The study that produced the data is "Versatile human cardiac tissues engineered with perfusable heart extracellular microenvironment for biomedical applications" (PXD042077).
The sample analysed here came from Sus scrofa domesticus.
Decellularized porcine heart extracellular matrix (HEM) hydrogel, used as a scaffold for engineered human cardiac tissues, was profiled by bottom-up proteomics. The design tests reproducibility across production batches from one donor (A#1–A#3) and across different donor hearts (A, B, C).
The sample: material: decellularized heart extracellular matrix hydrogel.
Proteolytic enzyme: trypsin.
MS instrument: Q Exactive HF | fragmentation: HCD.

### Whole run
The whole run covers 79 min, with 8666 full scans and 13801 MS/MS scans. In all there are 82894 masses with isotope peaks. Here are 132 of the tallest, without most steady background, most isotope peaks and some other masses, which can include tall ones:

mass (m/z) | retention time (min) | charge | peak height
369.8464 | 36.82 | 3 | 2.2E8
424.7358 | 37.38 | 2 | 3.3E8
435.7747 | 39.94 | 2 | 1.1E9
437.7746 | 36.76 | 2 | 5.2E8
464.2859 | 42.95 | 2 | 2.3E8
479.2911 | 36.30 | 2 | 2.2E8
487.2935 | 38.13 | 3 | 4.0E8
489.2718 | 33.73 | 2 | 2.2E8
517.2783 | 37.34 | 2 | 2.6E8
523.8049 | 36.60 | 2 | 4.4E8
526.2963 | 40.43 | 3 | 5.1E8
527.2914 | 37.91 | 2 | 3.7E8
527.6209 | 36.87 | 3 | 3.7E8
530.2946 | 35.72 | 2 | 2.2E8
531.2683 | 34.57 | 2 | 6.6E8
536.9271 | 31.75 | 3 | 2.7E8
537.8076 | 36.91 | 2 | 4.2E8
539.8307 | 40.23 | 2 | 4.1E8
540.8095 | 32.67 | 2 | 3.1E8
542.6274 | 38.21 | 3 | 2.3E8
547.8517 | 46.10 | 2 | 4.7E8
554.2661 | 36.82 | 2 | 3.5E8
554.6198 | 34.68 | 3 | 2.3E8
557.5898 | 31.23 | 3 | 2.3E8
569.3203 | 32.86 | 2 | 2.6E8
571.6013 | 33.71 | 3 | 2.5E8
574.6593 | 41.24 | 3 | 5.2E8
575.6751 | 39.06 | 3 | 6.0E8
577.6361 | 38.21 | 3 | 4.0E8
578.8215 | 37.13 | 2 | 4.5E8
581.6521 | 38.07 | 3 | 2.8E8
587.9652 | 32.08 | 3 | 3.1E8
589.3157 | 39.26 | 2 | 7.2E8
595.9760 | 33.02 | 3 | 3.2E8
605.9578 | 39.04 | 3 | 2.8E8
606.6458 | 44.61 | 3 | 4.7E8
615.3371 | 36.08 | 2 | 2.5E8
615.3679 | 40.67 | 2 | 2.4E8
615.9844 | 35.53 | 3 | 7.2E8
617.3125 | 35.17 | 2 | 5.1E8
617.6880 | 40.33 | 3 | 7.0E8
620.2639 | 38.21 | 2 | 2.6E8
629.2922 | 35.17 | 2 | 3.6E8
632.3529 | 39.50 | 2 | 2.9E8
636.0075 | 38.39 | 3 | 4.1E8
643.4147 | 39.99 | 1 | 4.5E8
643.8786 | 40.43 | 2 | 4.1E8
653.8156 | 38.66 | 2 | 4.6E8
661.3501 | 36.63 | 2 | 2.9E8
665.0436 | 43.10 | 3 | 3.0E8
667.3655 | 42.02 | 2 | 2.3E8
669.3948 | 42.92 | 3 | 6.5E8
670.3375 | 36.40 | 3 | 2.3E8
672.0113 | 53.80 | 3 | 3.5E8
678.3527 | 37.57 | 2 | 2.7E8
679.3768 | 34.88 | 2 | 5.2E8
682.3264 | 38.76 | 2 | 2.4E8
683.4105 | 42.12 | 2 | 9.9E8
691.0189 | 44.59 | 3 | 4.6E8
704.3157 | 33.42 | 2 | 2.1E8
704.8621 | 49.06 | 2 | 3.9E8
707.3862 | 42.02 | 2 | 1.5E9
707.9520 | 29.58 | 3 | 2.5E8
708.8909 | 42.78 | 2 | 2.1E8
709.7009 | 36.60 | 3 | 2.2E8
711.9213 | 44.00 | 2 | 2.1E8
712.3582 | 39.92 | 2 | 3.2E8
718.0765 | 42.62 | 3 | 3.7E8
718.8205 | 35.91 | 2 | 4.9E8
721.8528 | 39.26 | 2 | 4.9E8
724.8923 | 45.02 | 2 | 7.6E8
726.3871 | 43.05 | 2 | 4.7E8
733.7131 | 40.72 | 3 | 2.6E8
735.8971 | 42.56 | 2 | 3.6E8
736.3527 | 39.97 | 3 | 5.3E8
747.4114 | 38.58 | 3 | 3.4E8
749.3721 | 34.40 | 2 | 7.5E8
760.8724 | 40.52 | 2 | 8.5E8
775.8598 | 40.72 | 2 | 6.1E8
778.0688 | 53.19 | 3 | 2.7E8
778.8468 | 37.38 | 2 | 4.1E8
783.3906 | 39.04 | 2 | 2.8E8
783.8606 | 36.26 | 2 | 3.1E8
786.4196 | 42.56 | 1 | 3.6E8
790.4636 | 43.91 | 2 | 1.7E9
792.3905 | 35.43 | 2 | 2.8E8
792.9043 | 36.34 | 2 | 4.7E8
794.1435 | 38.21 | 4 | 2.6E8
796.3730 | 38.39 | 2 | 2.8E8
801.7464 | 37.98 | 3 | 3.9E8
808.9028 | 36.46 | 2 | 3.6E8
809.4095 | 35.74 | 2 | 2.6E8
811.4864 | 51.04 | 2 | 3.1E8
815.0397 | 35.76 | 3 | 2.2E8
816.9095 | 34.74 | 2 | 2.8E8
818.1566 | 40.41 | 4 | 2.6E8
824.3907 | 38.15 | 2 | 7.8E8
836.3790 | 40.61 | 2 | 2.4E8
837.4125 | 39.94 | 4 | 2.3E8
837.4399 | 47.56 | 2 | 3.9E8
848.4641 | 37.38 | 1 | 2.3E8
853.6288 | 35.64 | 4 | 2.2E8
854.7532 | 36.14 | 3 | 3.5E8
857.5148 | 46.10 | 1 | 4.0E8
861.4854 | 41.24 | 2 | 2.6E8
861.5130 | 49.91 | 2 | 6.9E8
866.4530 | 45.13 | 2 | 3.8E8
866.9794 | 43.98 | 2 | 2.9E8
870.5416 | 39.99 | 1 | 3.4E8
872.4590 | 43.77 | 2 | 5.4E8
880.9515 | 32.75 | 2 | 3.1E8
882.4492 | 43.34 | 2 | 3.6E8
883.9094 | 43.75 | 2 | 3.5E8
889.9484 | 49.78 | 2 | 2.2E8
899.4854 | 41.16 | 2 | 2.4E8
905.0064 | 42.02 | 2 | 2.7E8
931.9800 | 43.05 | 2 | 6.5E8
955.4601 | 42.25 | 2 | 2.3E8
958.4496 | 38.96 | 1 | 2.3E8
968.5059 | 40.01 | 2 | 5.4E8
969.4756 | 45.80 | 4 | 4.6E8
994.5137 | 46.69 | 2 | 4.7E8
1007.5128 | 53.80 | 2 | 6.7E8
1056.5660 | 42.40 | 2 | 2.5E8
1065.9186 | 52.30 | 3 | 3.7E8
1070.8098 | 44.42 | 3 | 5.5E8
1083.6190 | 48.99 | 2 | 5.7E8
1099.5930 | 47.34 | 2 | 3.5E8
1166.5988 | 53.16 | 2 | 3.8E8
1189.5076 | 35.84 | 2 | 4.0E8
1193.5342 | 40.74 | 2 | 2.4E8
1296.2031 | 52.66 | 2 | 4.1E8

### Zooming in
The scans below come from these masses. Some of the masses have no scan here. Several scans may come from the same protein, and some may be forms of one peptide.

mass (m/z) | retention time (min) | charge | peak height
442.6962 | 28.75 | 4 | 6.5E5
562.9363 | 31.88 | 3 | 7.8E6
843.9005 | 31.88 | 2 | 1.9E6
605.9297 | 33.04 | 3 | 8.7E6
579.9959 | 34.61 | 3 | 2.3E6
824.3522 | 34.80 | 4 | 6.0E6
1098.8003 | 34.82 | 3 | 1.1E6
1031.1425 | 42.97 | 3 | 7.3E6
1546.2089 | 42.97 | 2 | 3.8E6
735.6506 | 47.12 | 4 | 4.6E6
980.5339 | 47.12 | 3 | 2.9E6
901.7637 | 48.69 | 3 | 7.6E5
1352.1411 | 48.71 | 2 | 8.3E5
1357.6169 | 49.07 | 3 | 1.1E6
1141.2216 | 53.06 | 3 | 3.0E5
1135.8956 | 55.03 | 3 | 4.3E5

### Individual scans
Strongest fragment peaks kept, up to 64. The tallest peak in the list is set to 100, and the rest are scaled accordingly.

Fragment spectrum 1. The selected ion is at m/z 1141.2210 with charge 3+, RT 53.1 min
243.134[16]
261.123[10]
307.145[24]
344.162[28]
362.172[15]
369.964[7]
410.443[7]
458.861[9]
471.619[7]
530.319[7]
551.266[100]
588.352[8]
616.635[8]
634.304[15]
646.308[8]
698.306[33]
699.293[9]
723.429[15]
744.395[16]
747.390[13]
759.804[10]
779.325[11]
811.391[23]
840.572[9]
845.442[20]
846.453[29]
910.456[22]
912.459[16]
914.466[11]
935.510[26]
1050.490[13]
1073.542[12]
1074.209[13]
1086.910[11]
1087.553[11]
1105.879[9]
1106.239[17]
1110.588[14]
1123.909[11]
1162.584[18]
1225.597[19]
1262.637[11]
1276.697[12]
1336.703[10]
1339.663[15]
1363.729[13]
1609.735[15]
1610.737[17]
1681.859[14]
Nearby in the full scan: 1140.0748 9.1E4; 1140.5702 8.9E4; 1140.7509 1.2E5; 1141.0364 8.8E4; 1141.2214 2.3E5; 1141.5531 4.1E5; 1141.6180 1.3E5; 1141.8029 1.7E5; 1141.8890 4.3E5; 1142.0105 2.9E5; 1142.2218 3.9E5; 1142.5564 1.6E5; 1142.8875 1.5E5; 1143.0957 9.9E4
Call: LELPQYTSSDSSVDSPYTLIDSLVLM[Oxidation]PFC[Carbamidomethyl]K
Confidence: 0.90
Source protein: Laminin subunit beta-1 (A0A8D1QYF3)
Peak assignments:
243.134 → b2
307.145 → y2
344.162 → internal PYT-H2O
362.172 → internal PYT
551.266 → y4
634.304 → y5-CH4SO
698.306 → y5
744.395 → b6
747.390 → y6-CH4SO
811.391 → y6
845.442 → b7
846.453 → y7-CH4SO
910.456 → y7
914.466 → b8-H2O
1110.588 → y9
1225.597 → y10
1609.735 → b15
1610.737 → b15 13C

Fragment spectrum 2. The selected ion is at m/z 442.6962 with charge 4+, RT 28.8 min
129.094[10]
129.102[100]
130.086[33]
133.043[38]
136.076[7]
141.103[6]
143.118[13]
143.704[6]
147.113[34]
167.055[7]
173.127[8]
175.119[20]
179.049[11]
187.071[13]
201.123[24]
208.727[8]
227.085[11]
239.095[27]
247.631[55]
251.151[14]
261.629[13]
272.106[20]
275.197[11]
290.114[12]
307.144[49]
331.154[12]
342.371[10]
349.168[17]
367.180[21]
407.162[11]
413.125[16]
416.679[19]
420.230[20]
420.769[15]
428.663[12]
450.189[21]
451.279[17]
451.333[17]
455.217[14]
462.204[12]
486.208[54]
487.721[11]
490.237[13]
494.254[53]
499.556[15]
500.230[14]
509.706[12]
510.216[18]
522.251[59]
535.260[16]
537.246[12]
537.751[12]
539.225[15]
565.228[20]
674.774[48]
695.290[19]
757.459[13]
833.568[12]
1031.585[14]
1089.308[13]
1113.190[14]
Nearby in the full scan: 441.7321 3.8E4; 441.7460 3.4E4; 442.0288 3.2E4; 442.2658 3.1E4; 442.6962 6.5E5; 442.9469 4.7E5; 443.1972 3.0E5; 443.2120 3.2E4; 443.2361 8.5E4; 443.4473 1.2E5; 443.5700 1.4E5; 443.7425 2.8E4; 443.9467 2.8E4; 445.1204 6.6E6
Call: C[Pyro-carbamidomethyl]KLHVEGEHC[Carbamidomethyl]DIC[Carbamidomethyl]K
Confidence: 0.75
Source protein: Laminin subunit beta-1 (A0A8D1QYF3), if the peptide is right
Peak assignments:
129.102 → y1-H2O
130.086 → y1-NH3
133.043 → immonium C(cam)
147.113 → y1
261.629 → b4++
272.106 → b2
290.114 → y2-NH3
307.144 → y2
367.180 → b3-H2O
413.125 → internal HC[Carbamidomethyl]D
416.679 → y6++
420.230 → y3
450.189 → b11+++
494.254 → a4
499.556 → y12+++
509.706 → y8++
522.251 → b4
535.260 → y4
537.246 → b9++
537.751 → b9++ 13C
565.228 → y9-H2O++
674.774 → b11++
695.290 → y5

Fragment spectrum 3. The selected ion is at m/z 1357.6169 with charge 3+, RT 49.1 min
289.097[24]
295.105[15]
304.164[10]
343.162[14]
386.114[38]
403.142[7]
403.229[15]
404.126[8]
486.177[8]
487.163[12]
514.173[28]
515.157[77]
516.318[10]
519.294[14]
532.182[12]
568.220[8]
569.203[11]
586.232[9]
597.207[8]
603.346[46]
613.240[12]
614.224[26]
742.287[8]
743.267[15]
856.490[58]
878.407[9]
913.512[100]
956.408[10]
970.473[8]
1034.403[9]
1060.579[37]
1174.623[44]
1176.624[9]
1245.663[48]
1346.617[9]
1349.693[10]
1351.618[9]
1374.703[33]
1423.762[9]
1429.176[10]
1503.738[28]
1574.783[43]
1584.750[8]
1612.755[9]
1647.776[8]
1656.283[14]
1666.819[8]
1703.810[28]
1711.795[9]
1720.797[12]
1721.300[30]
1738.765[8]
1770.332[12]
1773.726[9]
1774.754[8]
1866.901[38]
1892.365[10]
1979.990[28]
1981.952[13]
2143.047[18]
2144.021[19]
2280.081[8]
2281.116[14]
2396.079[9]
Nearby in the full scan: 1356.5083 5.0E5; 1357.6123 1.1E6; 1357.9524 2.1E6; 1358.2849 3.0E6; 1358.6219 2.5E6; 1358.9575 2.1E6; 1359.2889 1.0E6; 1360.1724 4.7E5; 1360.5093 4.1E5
Call: QC[Carbamidomethyl]NEVESGFYFTTLDHYIYEAEEANFGPGVSIVER
Confidence: 0.99
Source protein: Laminin subunit beta-1 (A0A8D1QYF3)
Peak assignments:
289.097 → b2
304.164 → y2
343.162 → internal NEV
386.114 → b3-NH3
403.142 → b3
403.229 → y3
404.126 → internal C[Carbamidomethyl]NE
514.173 → b4-H2O
515.157 → b4-NH3
516.318 → y4
532.182 → b4
603.346 → y5
613.240 → b5-H2O
614.224 → b5-NH3
742.287 → b6-H2O
743.267 → b6-NH3
856.490 → y8
913.512 → y9
956.408 → b16-NH3++
1034.403 → b9-NH3
1060.579 → y10
1174.623 → y11
1245.663 → y12
1351.618 → parent-H2O+++
1374.703 → y13
1429.176 → y25++
1503.738 → y14
1574.783 → y15
1612.755 → y28++
1647.776 → y29-NH3++
1656.283 → y29++
1703.810 → y16
1711.795 → y30-H2O++
1720.797 → y30++
1721.300 → y30++ 13C
1770.332 → y31++
1773.726 → b15-H2O
1774.754 → b15-NH3
1866.901 → y17
1979.990 → y18
2143.047 → y19
2280.081 → y20

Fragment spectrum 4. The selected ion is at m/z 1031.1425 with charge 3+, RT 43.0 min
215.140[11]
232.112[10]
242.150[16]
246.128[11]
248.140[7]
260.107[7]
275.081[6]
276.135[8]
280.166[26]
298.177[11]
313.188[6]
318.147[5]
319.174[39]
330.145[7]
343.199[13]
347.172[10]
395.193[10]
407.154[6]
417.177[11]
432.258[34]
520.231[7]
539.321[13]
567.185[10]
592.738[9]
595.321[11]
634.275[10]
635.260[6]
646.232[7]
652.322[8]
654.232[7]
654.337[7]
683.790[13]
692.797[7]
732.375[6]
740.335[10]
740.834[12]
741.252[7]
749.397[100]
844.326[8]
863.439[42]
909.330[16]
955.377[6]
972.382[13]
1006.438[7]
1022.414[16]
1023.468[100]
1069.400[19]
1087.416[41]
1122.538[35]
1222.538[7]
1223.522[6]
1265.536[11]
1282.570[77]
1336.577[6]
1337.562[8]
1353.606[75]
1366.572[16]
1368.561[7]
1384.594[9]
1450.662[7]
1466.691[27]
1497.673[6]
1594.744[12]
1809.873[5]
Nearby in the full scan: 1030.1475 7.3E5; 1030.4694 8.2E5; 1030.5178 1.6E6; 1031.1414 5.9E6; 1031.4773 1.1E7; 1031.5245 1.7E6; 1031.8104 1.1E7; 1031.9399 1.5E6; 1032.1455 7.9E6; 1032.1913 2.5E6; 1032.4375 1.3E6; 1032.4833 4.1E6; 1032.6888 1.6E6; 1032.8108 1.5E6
Call: QFASSC[Carbamidomethyl]YQDPVTLQLAC[Carbamidomethyl]VC[Carbamidomethyl]NPGYIGSR
Confidence: 0.99
Source protein: Laminin subunit beta-1 (A0A8D1QYF3)
Peak assignments:
215.140 → internal TL
232.112 → internal C[Carbamidomethyl]V-CO
242.150 → internal LQ
248.140 → a2
260.107 → internal C[Carbamidomethyl]V
275.081 → internal C[Carbamidomethyl]N
276.135 → b2
280.166 → internal PVT-H2O
298.177 → internal PVT
313.188 → internal QLA
318.147 → internal PGY
319.174 → y3
330.145 → b3-NH3
343.199 → internal TLQ
347.172 → b3
407.154 → internal YQD
417.177 → b4-NH3
432.258 → y4
539.321 → internal PVTLQ
567.185 → internal C[Carbamidomethyl]YQD
595.321 → y5
732.375 → y7-NH3
749.397 → y7
844.326 → b7
863.439 → y8
972.382 → b8
1006.438 → y9-NH3
1023.468 → y9
1069.400 → b9-H2O
1087.416 → b9
1122.538 → y10
1265.536 → b11-H2O
1282.570 → y11
1336.577 → y12-NH3
1353.606 → y12
1366.572 → b12-H2O
1384.594 → b12
1466.691 → y13
1497.673 → b13
1594.744 → y14
Probably co-isolated: C[Carbamidomethyl]IC[Carbamidomethyl]NSGYEVDSTGKNC[Carbamidomethyl]VDINEC[Carbamidomethyl]VLNSLLC[Carbamidomethyl]DNGQC[Carbamidomethyl]R, 4+, precursor 1031.69. Ions: y4 520.231, y5 634.275, y7 909.330, y8 1022.414, y10 1222.538

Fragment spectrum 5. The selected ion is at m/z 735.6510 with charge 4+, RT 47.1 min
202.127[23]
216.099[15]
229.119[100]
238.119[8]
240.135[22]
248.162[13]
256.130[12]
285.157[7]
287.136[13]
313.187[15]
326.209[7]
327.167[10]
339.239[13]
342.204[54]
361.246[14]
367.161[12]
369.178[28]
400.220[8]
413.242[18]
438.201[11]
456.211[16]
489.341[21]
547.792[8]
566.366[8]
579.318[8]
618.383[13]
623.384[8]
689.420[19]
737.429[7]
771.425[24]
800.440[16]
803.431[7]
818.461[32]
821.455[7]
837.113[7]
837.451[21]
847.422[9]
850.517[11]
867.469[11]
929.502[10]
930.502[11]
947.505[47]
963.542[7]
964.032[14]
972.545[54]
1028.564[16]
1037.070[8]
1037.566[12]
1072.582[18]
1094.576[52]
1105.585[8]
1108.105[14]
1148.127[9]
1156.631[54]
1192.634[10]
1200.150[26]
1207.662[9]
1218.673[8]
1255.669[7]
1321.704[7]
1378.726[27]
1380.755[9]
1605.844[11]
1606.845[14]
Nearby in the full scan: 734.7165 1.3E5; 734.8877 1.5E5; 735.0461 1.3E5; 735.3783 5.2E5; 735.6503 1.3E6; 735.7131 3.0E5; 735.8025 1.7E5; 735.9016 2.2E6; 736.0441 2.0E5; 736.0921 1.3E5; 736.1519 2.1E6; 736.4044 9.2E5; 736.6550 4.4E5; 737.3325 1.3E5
Call: DILAQSPAAEPLKNIGNLFEEAEKLTK
Confidence: 0.99
Source protein: Laminin subunit beta-1 (A0A8D1QYF3)
Peak assignments:
216.099 → internal QS
229.119 → b2
238.119 → internal SPA-H2O
240.135 → internal PAA
248.162 → y2
256.130 → internal SPA
285.157 → internal NIG
287.136 → internal AQS
313.187 → internal LAQ
327.167 → internal SPAA
339.239 → internal PLK
342.204 → b3
361.246 → y3
369.178 → internal PAAE
400.220 → internal LAQS
413.242 → b4
489.341 → y4
547.792 → y9++
566.366 → internal PLKNI
579.318 → internal PAAEPL
618.383 → y5
689.420 → y6
771.425 → y21+++
800.440 → y22+++
803.431 → y14++
818.461 → y7
929.502 → y8-H2O
930.502 → y8-H2O 13C
947.505 → y8
963.542 → y17-H2O++
964.032 → y17-NH3++
972.545 → y17++
1028.564 → y18-NH3++
1037.070 → y18++
1037.566 → y18++ 13C
1072.582 → y19++
1094.576 → y9
1108.105 → y20++
1148.127 → y21-NH3++
1156.631 → y21++
1200.150 → y22++
1207.662 → y10
1255.669 → y23-NH3++
1321.704 → y11
1378.726 → y12
1605.844 → y14
1606.845 → y14 13C

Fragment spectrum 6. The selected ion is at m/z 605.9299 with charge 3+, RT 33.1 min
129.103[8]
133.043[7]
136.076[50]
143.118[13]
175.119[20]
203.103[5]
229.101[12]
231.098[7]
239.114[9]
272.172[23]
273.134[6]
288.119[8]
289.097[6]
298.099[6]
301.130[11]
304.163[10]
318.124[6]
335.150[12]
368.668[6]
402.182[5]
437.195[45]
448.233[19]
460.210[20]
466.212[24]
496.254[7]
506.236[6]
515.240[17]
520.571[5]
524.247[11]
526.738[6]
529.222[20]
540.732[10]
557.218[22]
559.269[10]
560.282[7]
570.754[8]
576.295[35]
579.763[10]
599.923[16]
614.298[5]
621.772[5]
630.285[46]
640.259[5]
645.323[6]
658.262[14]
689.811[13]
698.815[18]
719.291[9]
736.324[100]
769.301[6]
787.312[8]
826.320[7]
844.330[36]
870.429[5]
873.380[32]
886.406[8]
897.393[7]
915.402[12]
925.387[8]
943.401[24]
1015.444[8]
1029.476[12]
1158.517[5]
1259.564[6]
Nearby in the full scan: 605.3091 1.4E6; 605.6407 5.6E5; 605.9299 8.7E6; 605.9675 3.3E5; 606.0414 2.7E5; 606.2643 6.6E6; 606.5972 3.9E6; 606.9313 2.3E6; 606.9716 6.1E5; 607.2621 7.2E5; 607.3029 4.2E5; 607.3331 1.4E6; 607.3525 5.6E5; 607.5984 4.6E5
Call: C[Pyro-carbamidomethyl]LYHTEGVHC[Carbamidomethyl]QLC[Carbamidomethyl]R
Confidence: 0.70
Source protein: Laminin subunit beta-1 (A0A8D1QYF3), if the peptide is right
Peak assignments:
133.043 → immonium C(cam)
136.076 → immonium Y
175.119 → y1
203.103 → internal TE-CO
229.101 → a2
231.098 → internal TE
239.114 → internal HT
273.134 → internal YH-CO
288.119 → internal TEG
289.097 → internal C[Carbamidomethyl]Q
298.099 → internal HC[Carbamidomethyl]
301.130 → internal YH
318.124 → y2-NH3
335.150 → y2
368.668 → y5++
402.182 → internal C[Carbamidomethyl]QL
437.195 → y6++
448.233 → y3
466.212 → y11+++
515.240 → y8++
520.571 → y12+++
529.222 → a4
540.732 → b9++
557.218 → b4
559.269 → y4-NH3
570.754 → y9-H2O++
576.295 → y4
579.763 → y9++
599.923 → parent-H2O+++
621.772 → y10-NH3++
630.285 → y10++
640.259 → b5-H2O
658.262 → b5
689.811 → y11-H2O++
698.815 → y11++
719.291 → y5-NH3
736.324 → y5
769.301 → b6-H2O
787.312 → b6
826.320 → b7-H2O
844.330 → b7
873.380 → y6
915.402 → a8
925.387 → b8-H2O
943.401 → b8
1029.476 → y8
1158.517 → y9
1259.564 → y10

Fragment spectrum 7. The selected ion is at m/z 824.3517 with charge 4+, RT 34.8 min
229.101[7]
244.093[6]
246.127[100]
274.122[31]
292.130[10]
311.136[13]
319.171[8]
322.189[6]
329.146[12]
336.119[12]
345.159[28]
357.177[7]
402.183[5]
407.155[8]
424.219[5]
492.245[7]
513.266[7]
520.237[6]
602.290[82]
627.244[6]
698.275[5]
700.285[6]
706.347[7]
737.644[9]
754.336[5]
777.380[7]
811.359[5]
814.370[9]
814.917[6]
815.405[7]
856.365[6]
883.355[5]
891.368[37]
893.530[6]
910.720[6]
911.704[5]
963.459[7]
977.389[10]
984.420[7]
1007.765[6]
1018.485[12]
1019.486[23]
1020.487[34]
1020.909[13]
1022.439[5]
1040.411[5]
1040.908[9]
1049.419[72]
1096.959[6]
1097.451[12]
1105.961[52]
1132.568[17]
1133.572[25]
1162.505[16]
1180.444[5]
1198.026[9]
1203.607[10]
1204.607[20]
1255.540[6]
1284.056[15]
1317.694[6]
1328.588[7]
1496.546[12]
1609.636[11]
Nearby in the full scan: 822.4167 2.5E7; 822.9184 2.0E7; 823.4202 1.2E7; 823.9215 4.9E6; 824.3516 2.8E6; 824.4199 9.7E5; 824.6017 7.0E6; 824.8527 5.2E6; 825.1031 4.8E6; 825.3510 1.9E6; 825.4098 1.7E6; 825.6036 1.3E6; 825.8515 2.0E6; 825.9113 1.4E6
Call: C[Carbamidomethyl]LAGYYGDAIIGSGDHC[Carbamidomethyl]RPC[Carbamidomethyl]PC[Carbamidomethyl]PDGPESGR
Confidence: 0.99
Source protein: Laminin subunit beta-1 (A0A8D1QYF3)
Peak assignments:
244.093 → internal GDA
246.127 → a2
274.122 → b2
292.130 → internal AGY
319.171 → y3
336.119 → internal YGD
345.159 → b3
357.177 → internal GDAI
402.183 → b4
407.155 → internal YGDA
602.290 → y6
700.285 → y7-NH3
737.644 → y20+++
814.370 → y8
856.365 → y24+++
891.368 → y15++
910.720 → y25+++
977.389 → y17++
1007.765 → y28+++
1020.909 → y18++
1040.411 → y19-H2O++
1040.908 → y19-NH3++
1049.419 → y19++
1096.959 → y20-H2O++
1097.451 → y20-NH3++
1105.961 → y20++
1162.505 → y21++
1198.026 → y22++
1255.540 → y23++
1284.056 → y24++

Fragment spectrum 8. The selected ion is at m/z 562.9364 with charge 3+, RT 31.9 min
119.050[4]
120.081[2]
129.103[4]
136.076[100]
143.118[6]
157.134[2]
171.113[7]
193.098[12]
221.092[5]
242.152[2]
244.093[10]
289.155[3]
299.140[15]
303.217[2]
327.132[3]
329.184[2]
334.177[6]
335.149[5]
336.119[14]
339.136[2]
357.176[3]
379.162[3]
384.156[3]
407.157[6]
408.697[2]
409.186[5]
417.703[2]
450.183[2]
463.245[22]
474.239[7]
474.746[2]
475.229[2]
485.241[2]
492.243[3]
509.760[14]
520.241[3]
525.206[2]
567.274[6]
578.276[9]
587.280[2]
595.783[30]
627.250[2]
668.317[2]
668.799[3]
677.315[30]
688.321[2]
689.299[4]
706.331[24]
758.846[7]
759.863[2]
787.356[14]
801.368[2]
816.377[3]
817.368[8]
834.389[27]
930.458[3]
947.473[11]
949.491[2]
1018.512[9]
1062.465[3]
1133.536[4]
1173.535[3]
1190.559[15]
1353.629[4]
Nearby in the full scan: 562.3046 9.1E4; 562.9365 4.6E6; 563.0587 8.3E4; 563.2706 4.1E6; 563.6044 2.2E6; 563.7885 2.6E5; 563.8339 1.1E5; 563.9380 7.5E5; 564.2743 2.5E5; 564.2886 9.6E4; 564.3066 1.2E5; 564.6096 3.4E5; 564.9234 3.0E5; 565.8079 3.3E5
Call: LGYYGDALQQDC[Carbamidomethyl]RK
Confidence: 0.99
Source protein: Laminin subunit beta-1 (A0A8D1QYF3)
Peak assignments:
129.103 → y1-H2O
136.076 → immonium Y
143.118 → a2
171.113 → b2
193.098 → internal GY-CO
221.092 → internal GY
242.152 → internal LQ
244.093 → internal QD
299.140 → internal YY-CO
303.217 → y2
327.132 → internal YY
334.177 → b3
336.119 → internal YGD
357.176 → internal GDAL
384.156 → internal GYY
407.157 → internal YGDA
408.697 → y6-H2O++
409.186 → y6-NH3++
417.703 → y6++
463.245 → y3
474.239 → y7++
509.760 → y8++
567.274 → y9++
578.276 → y4
595.783 → y10++
668.799 → y11-NH3++
677.315 → y11++
688.321 → y5-H2O
689.299 → y5-NH3
706.331 → y5
758.846 → y12++
787.356 → y13++
816.377 → y6-H2O
817.368 → y6-NH3
834.389 → y6
947.473 → y7
1018.512 → y8
1133.536 → y9
1173.535 → y10-NH3
1190.559 → y10
1353.629 → y11

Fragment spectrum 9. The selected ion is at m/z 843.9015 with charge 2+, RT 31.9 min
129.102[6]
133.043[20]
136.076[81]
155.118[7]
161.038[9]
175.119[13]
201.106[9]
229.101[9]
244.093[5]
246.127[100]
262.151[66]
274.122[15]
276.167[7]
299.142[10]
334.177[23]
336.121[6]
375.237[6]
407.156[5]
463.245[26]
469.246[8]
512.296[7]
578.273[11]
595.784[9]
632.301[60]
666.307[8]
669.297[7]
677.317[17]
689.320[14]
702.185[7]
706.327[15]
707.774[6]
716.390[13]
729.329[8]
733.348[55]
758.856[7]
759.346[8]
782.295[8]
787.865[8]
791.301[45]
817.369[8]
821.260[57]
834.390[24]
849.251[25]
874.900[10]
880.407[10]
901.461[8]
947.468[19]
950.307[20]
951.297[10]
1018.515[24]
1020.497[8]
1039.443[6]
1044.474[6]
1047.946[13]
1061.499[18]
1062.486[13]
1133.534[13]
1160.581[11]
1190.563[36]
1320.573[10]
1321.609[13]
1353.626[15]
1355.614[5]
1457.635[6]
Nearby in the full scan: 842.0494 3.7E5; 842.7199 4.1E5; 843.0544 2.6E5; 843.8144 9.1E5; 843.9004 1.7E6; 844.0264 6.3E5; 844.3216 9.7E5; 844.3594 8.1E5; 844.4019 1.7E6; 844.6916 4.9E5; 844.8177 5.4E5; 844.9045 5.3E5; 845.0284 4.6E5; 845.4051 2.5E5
Same neutral mass as scan 8, at another charge and at about the same time. The peaks in common include that scan's y6, y7, y8, y9, y10, y10++, y11 and y11++.
Call: LGYYGDALQQDC[Carbamidomethyl]RK
Confidence: 0.99
Source protein: Laminin subunit beta-1 (A0A8D1QYF3)
Peak assignments:
129.102 → y1-H2O
133.043 → immonium C(cam)
136.076 → immonium Y
244.093 → internal GDA
334.177 → b3
336.121 → internal YGD
407.156 → internal YGDA
463.245 → y3
578.273 → y4
595.784 → y10++
677.317 → y11++
706.327 → y5
817.369 → y6-NH3
834.390 → y6
947.468 → y7
1018.515 → y8
1133.534 → y9
1190.563 → y10
1353.626 → y11

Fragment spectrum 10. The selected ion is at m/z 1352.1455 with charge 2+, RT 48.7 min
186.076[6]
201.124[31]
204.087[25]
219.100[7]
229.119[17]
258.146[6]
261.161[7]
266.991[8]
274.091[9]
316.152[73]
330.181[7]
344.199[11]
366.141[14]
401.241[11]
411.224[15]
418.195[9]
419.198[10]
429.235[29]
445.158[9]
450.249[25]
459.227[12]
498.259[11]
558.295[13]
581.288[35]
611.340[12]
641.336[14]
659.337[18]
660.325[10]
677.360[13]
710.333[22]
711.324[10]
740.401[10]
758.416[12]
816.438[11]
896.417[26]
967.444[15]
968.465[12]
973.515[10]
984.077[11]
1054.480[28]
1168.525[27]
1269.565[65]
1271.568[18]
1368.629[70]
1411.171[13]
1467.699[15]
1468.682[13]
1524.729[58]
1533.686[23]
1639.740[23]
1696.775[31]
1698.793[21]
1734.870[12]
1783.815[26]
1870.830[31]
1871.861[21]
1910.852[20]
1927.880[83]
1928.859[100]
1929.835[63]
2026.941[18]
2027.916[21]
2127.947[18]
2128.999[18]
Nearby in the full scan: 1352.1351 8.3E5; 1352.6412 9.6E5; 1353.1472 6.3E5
Call: SLDIFTVGSSGDGVVTNSAWEMFQR
Confidence: 0.99
Source protein: Laminin subunit beta-1 (A0A8D1QYF3)
Peak assignments:
201.124 → b2
229.119 → internal LD
258.146 → internal TVG
261.161 → internal IF
316.152 → b3
401.241 → a4
411.224 → b4-H2O
429.235 → b4
450.249 → y3
558.295 → b5-H2O
581.288 → y4
659.337 → b6-H2O
677.360 → b6
710.333 → y5
758.416 → b7-H2O
896.417 → y6
967.444 → y7
1054.480 → y8
1168.525 → y9
1269.565 → y10
1368.629 → y11
1467.699 → y12
1524.729 → y13
1639.740 → y14
1696.775 → y15
1783.815 → y16
1870.830 → y17
1910.852 → y18-NH3
1927.880 → y18
2026.941 → y19
2127.947 → y20

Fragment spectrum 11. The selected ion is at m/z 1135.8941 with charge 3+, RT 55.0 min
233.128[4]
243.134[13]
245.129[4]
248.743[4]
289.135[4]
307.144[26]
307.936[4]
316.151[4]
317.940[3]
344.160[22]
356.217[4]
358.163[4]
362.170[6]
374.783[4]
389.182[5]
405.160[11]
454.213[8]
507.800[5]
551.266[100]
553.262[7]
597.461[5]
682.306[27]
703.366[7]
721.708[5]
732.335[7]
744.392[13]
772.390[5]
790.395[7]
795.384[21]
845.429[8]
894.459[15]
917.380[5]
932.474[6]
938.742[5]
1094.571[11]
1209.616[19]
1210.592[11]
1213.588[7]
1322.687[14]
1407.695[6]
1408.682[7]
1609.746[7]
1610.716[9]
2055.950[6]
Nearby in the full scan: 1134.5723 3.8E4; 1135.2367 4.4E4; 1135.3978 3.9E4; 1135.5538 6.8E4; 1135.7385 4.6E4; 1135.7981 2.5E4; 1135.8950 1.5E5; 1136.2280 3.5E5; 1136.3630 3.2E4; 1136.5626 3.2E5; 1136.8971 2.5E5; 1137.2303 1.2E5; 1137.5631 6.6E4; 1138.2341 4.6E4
Compared with scan 1, this peptide measures about 15.98 Da lighter. The peaks in common include that scan's b2, b6, y2 and y4. Shifted by that mass: that scan's y7 to 894.459, y10 to 1209.616.
Call: LELPQYTSSDSSVDSPYTLIDSLVLMPFC[Carbamidomethyl]K
Confidence: 0.99
Source protein: Laminin subunit beta-1 (A0A8D1QYF3)
Peak assignments:
243.134 → b2
245.129 → internal PF
289.135 → y2-H2O
307.144 → y2
316.151 → internal IDS
344.160 → internal PYT-H2O
356.217 → b3
362.170 → internal PYT
389.182 → internal PQY
405.160 → internal PFC[Carbamidomethyl]
454.213 → y3
551.266 → y4
682.306 → y5
703.366 → internal PYTLID
744.392 → b6
795.384 → y6
894.459 → y7
932.474 → b8
1094.571 → y9
1209.616 → y10
1322.687 → y11

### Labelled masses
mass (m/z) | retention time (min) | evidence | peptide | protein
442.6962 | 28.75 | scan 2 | C[Pyro-carbamidomethyl]KLHVEGEHC[Carbamidomethyl]DIC[Carbamidomethyl]K (uncertain) | Laminin subunit beta-1 (A0A8D1QYF3), if the peptide is right
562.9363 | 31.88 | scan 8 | LGYYGDALQQDC[Carbamidomethyl]RK | Laminin subunit beta-1 (A0A8D1QYF3)
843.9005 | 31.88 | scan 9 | LGYYGDALQQDC[Carbamidomethyl]RK | Laminin subunit beta-1 (A0A8D1QYF3)
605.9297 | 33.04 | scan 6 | C[Pyro-carbamidomethyl]LYHTEGVHC[Carbamidomethyl]QLC[Carbamidomethyl]R (uncertain) | Laminin subunit beta-1 (A0A8D1QYF3), if the peptide is right
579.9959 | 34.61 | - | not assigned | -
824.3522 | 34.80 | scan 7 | C[Carbamidomethyl]LAGYYGDAIIGSGDHC[Carbamidomethyl]RPC[Carbamidomethyl]PC[Carbamidomethyl]PDGPESGR | Laminin subunit beta-1 (A0A8D1QYF3)
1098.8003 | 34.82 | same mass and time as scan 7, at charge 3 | C[Carbamidomethyl]LAGYYGDAIIGSGDHC[Carbamidomethyl]RPC[Carbamidomethyl]PC[Carbamidomethyl]PDGPESGR | Laminin subunit beta-1 (A0A8D1QYF3)
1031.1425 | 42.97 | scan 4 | QFASSC[Carbamidomethyl]YQDPVTLQLAC[Carbamidomethyl]VC[Carbamidomethyl]NPGYIGSR | Laminin subunit beta-1 (A0A8D1QYF3)
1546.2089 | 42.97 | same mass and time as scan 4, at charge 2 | QFASSC[Carbamidomethyl]YQDPVTLQLAC[Carbamidomethyl]VC[Carbamidomethyl]NPGYIGSR | Laminin subunit beta-1 (A0A8D1QYF3)
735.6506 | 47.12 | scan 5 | DILAQSPAAEPLKNIGNLFEEAEKLTK | Laminin subunit beta-1 (A0A8D1QYF3)
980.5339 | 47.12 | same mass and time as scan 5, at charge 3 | DILAQSPAAEPLKNIGNLFEEAEKLTK | Laminin subunit beta-1 (A0A8D1QYF3)
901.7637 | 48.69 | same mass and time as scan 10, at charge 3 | SLDIFTVGSSGDGVVTNSAWEMFQR | Laminin subunit beta-1 (A0A8D1QYF3)
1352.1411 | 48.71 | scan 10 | SLDIFTVGSSGDGVVTNSAWEMFQR | Laminin subunit beta-1 (A0A8D1QYF3)
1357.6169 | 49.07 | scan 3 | QC[Carbamidomethyl]NEVESGFYFTTLDHYIYEAEEANFGPGVSIVER | Laminin subunit beta-1 (A0A8D1QYF3)
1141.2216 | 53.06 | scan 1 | LELPQYTSSDSSVDSPYTLIDSLVLM[Oxidation]PFC[Carbamidomethyl]K | Laminin subunit beta-1 (A0A8D1QYF3)
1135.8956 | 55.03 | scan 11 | LELPQYTSSDSSVDSPYTLIDSLVLMPFC[Carbamidomethyl]K | Laminin subunit beta-1 (A0A8D1QYF3)

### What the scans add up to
- Scans 1, 3, 4, 5, 7, 8, 9, 10 and 11: 7 peptides of Laminin subunit beta-1 (A0A8D1QYF3). These scans cover residues 633-667, 776-830, 992-1048, 1108-1121 and 1326-1352 of its 1848 residues. Scans 2 and 6 may belong here too.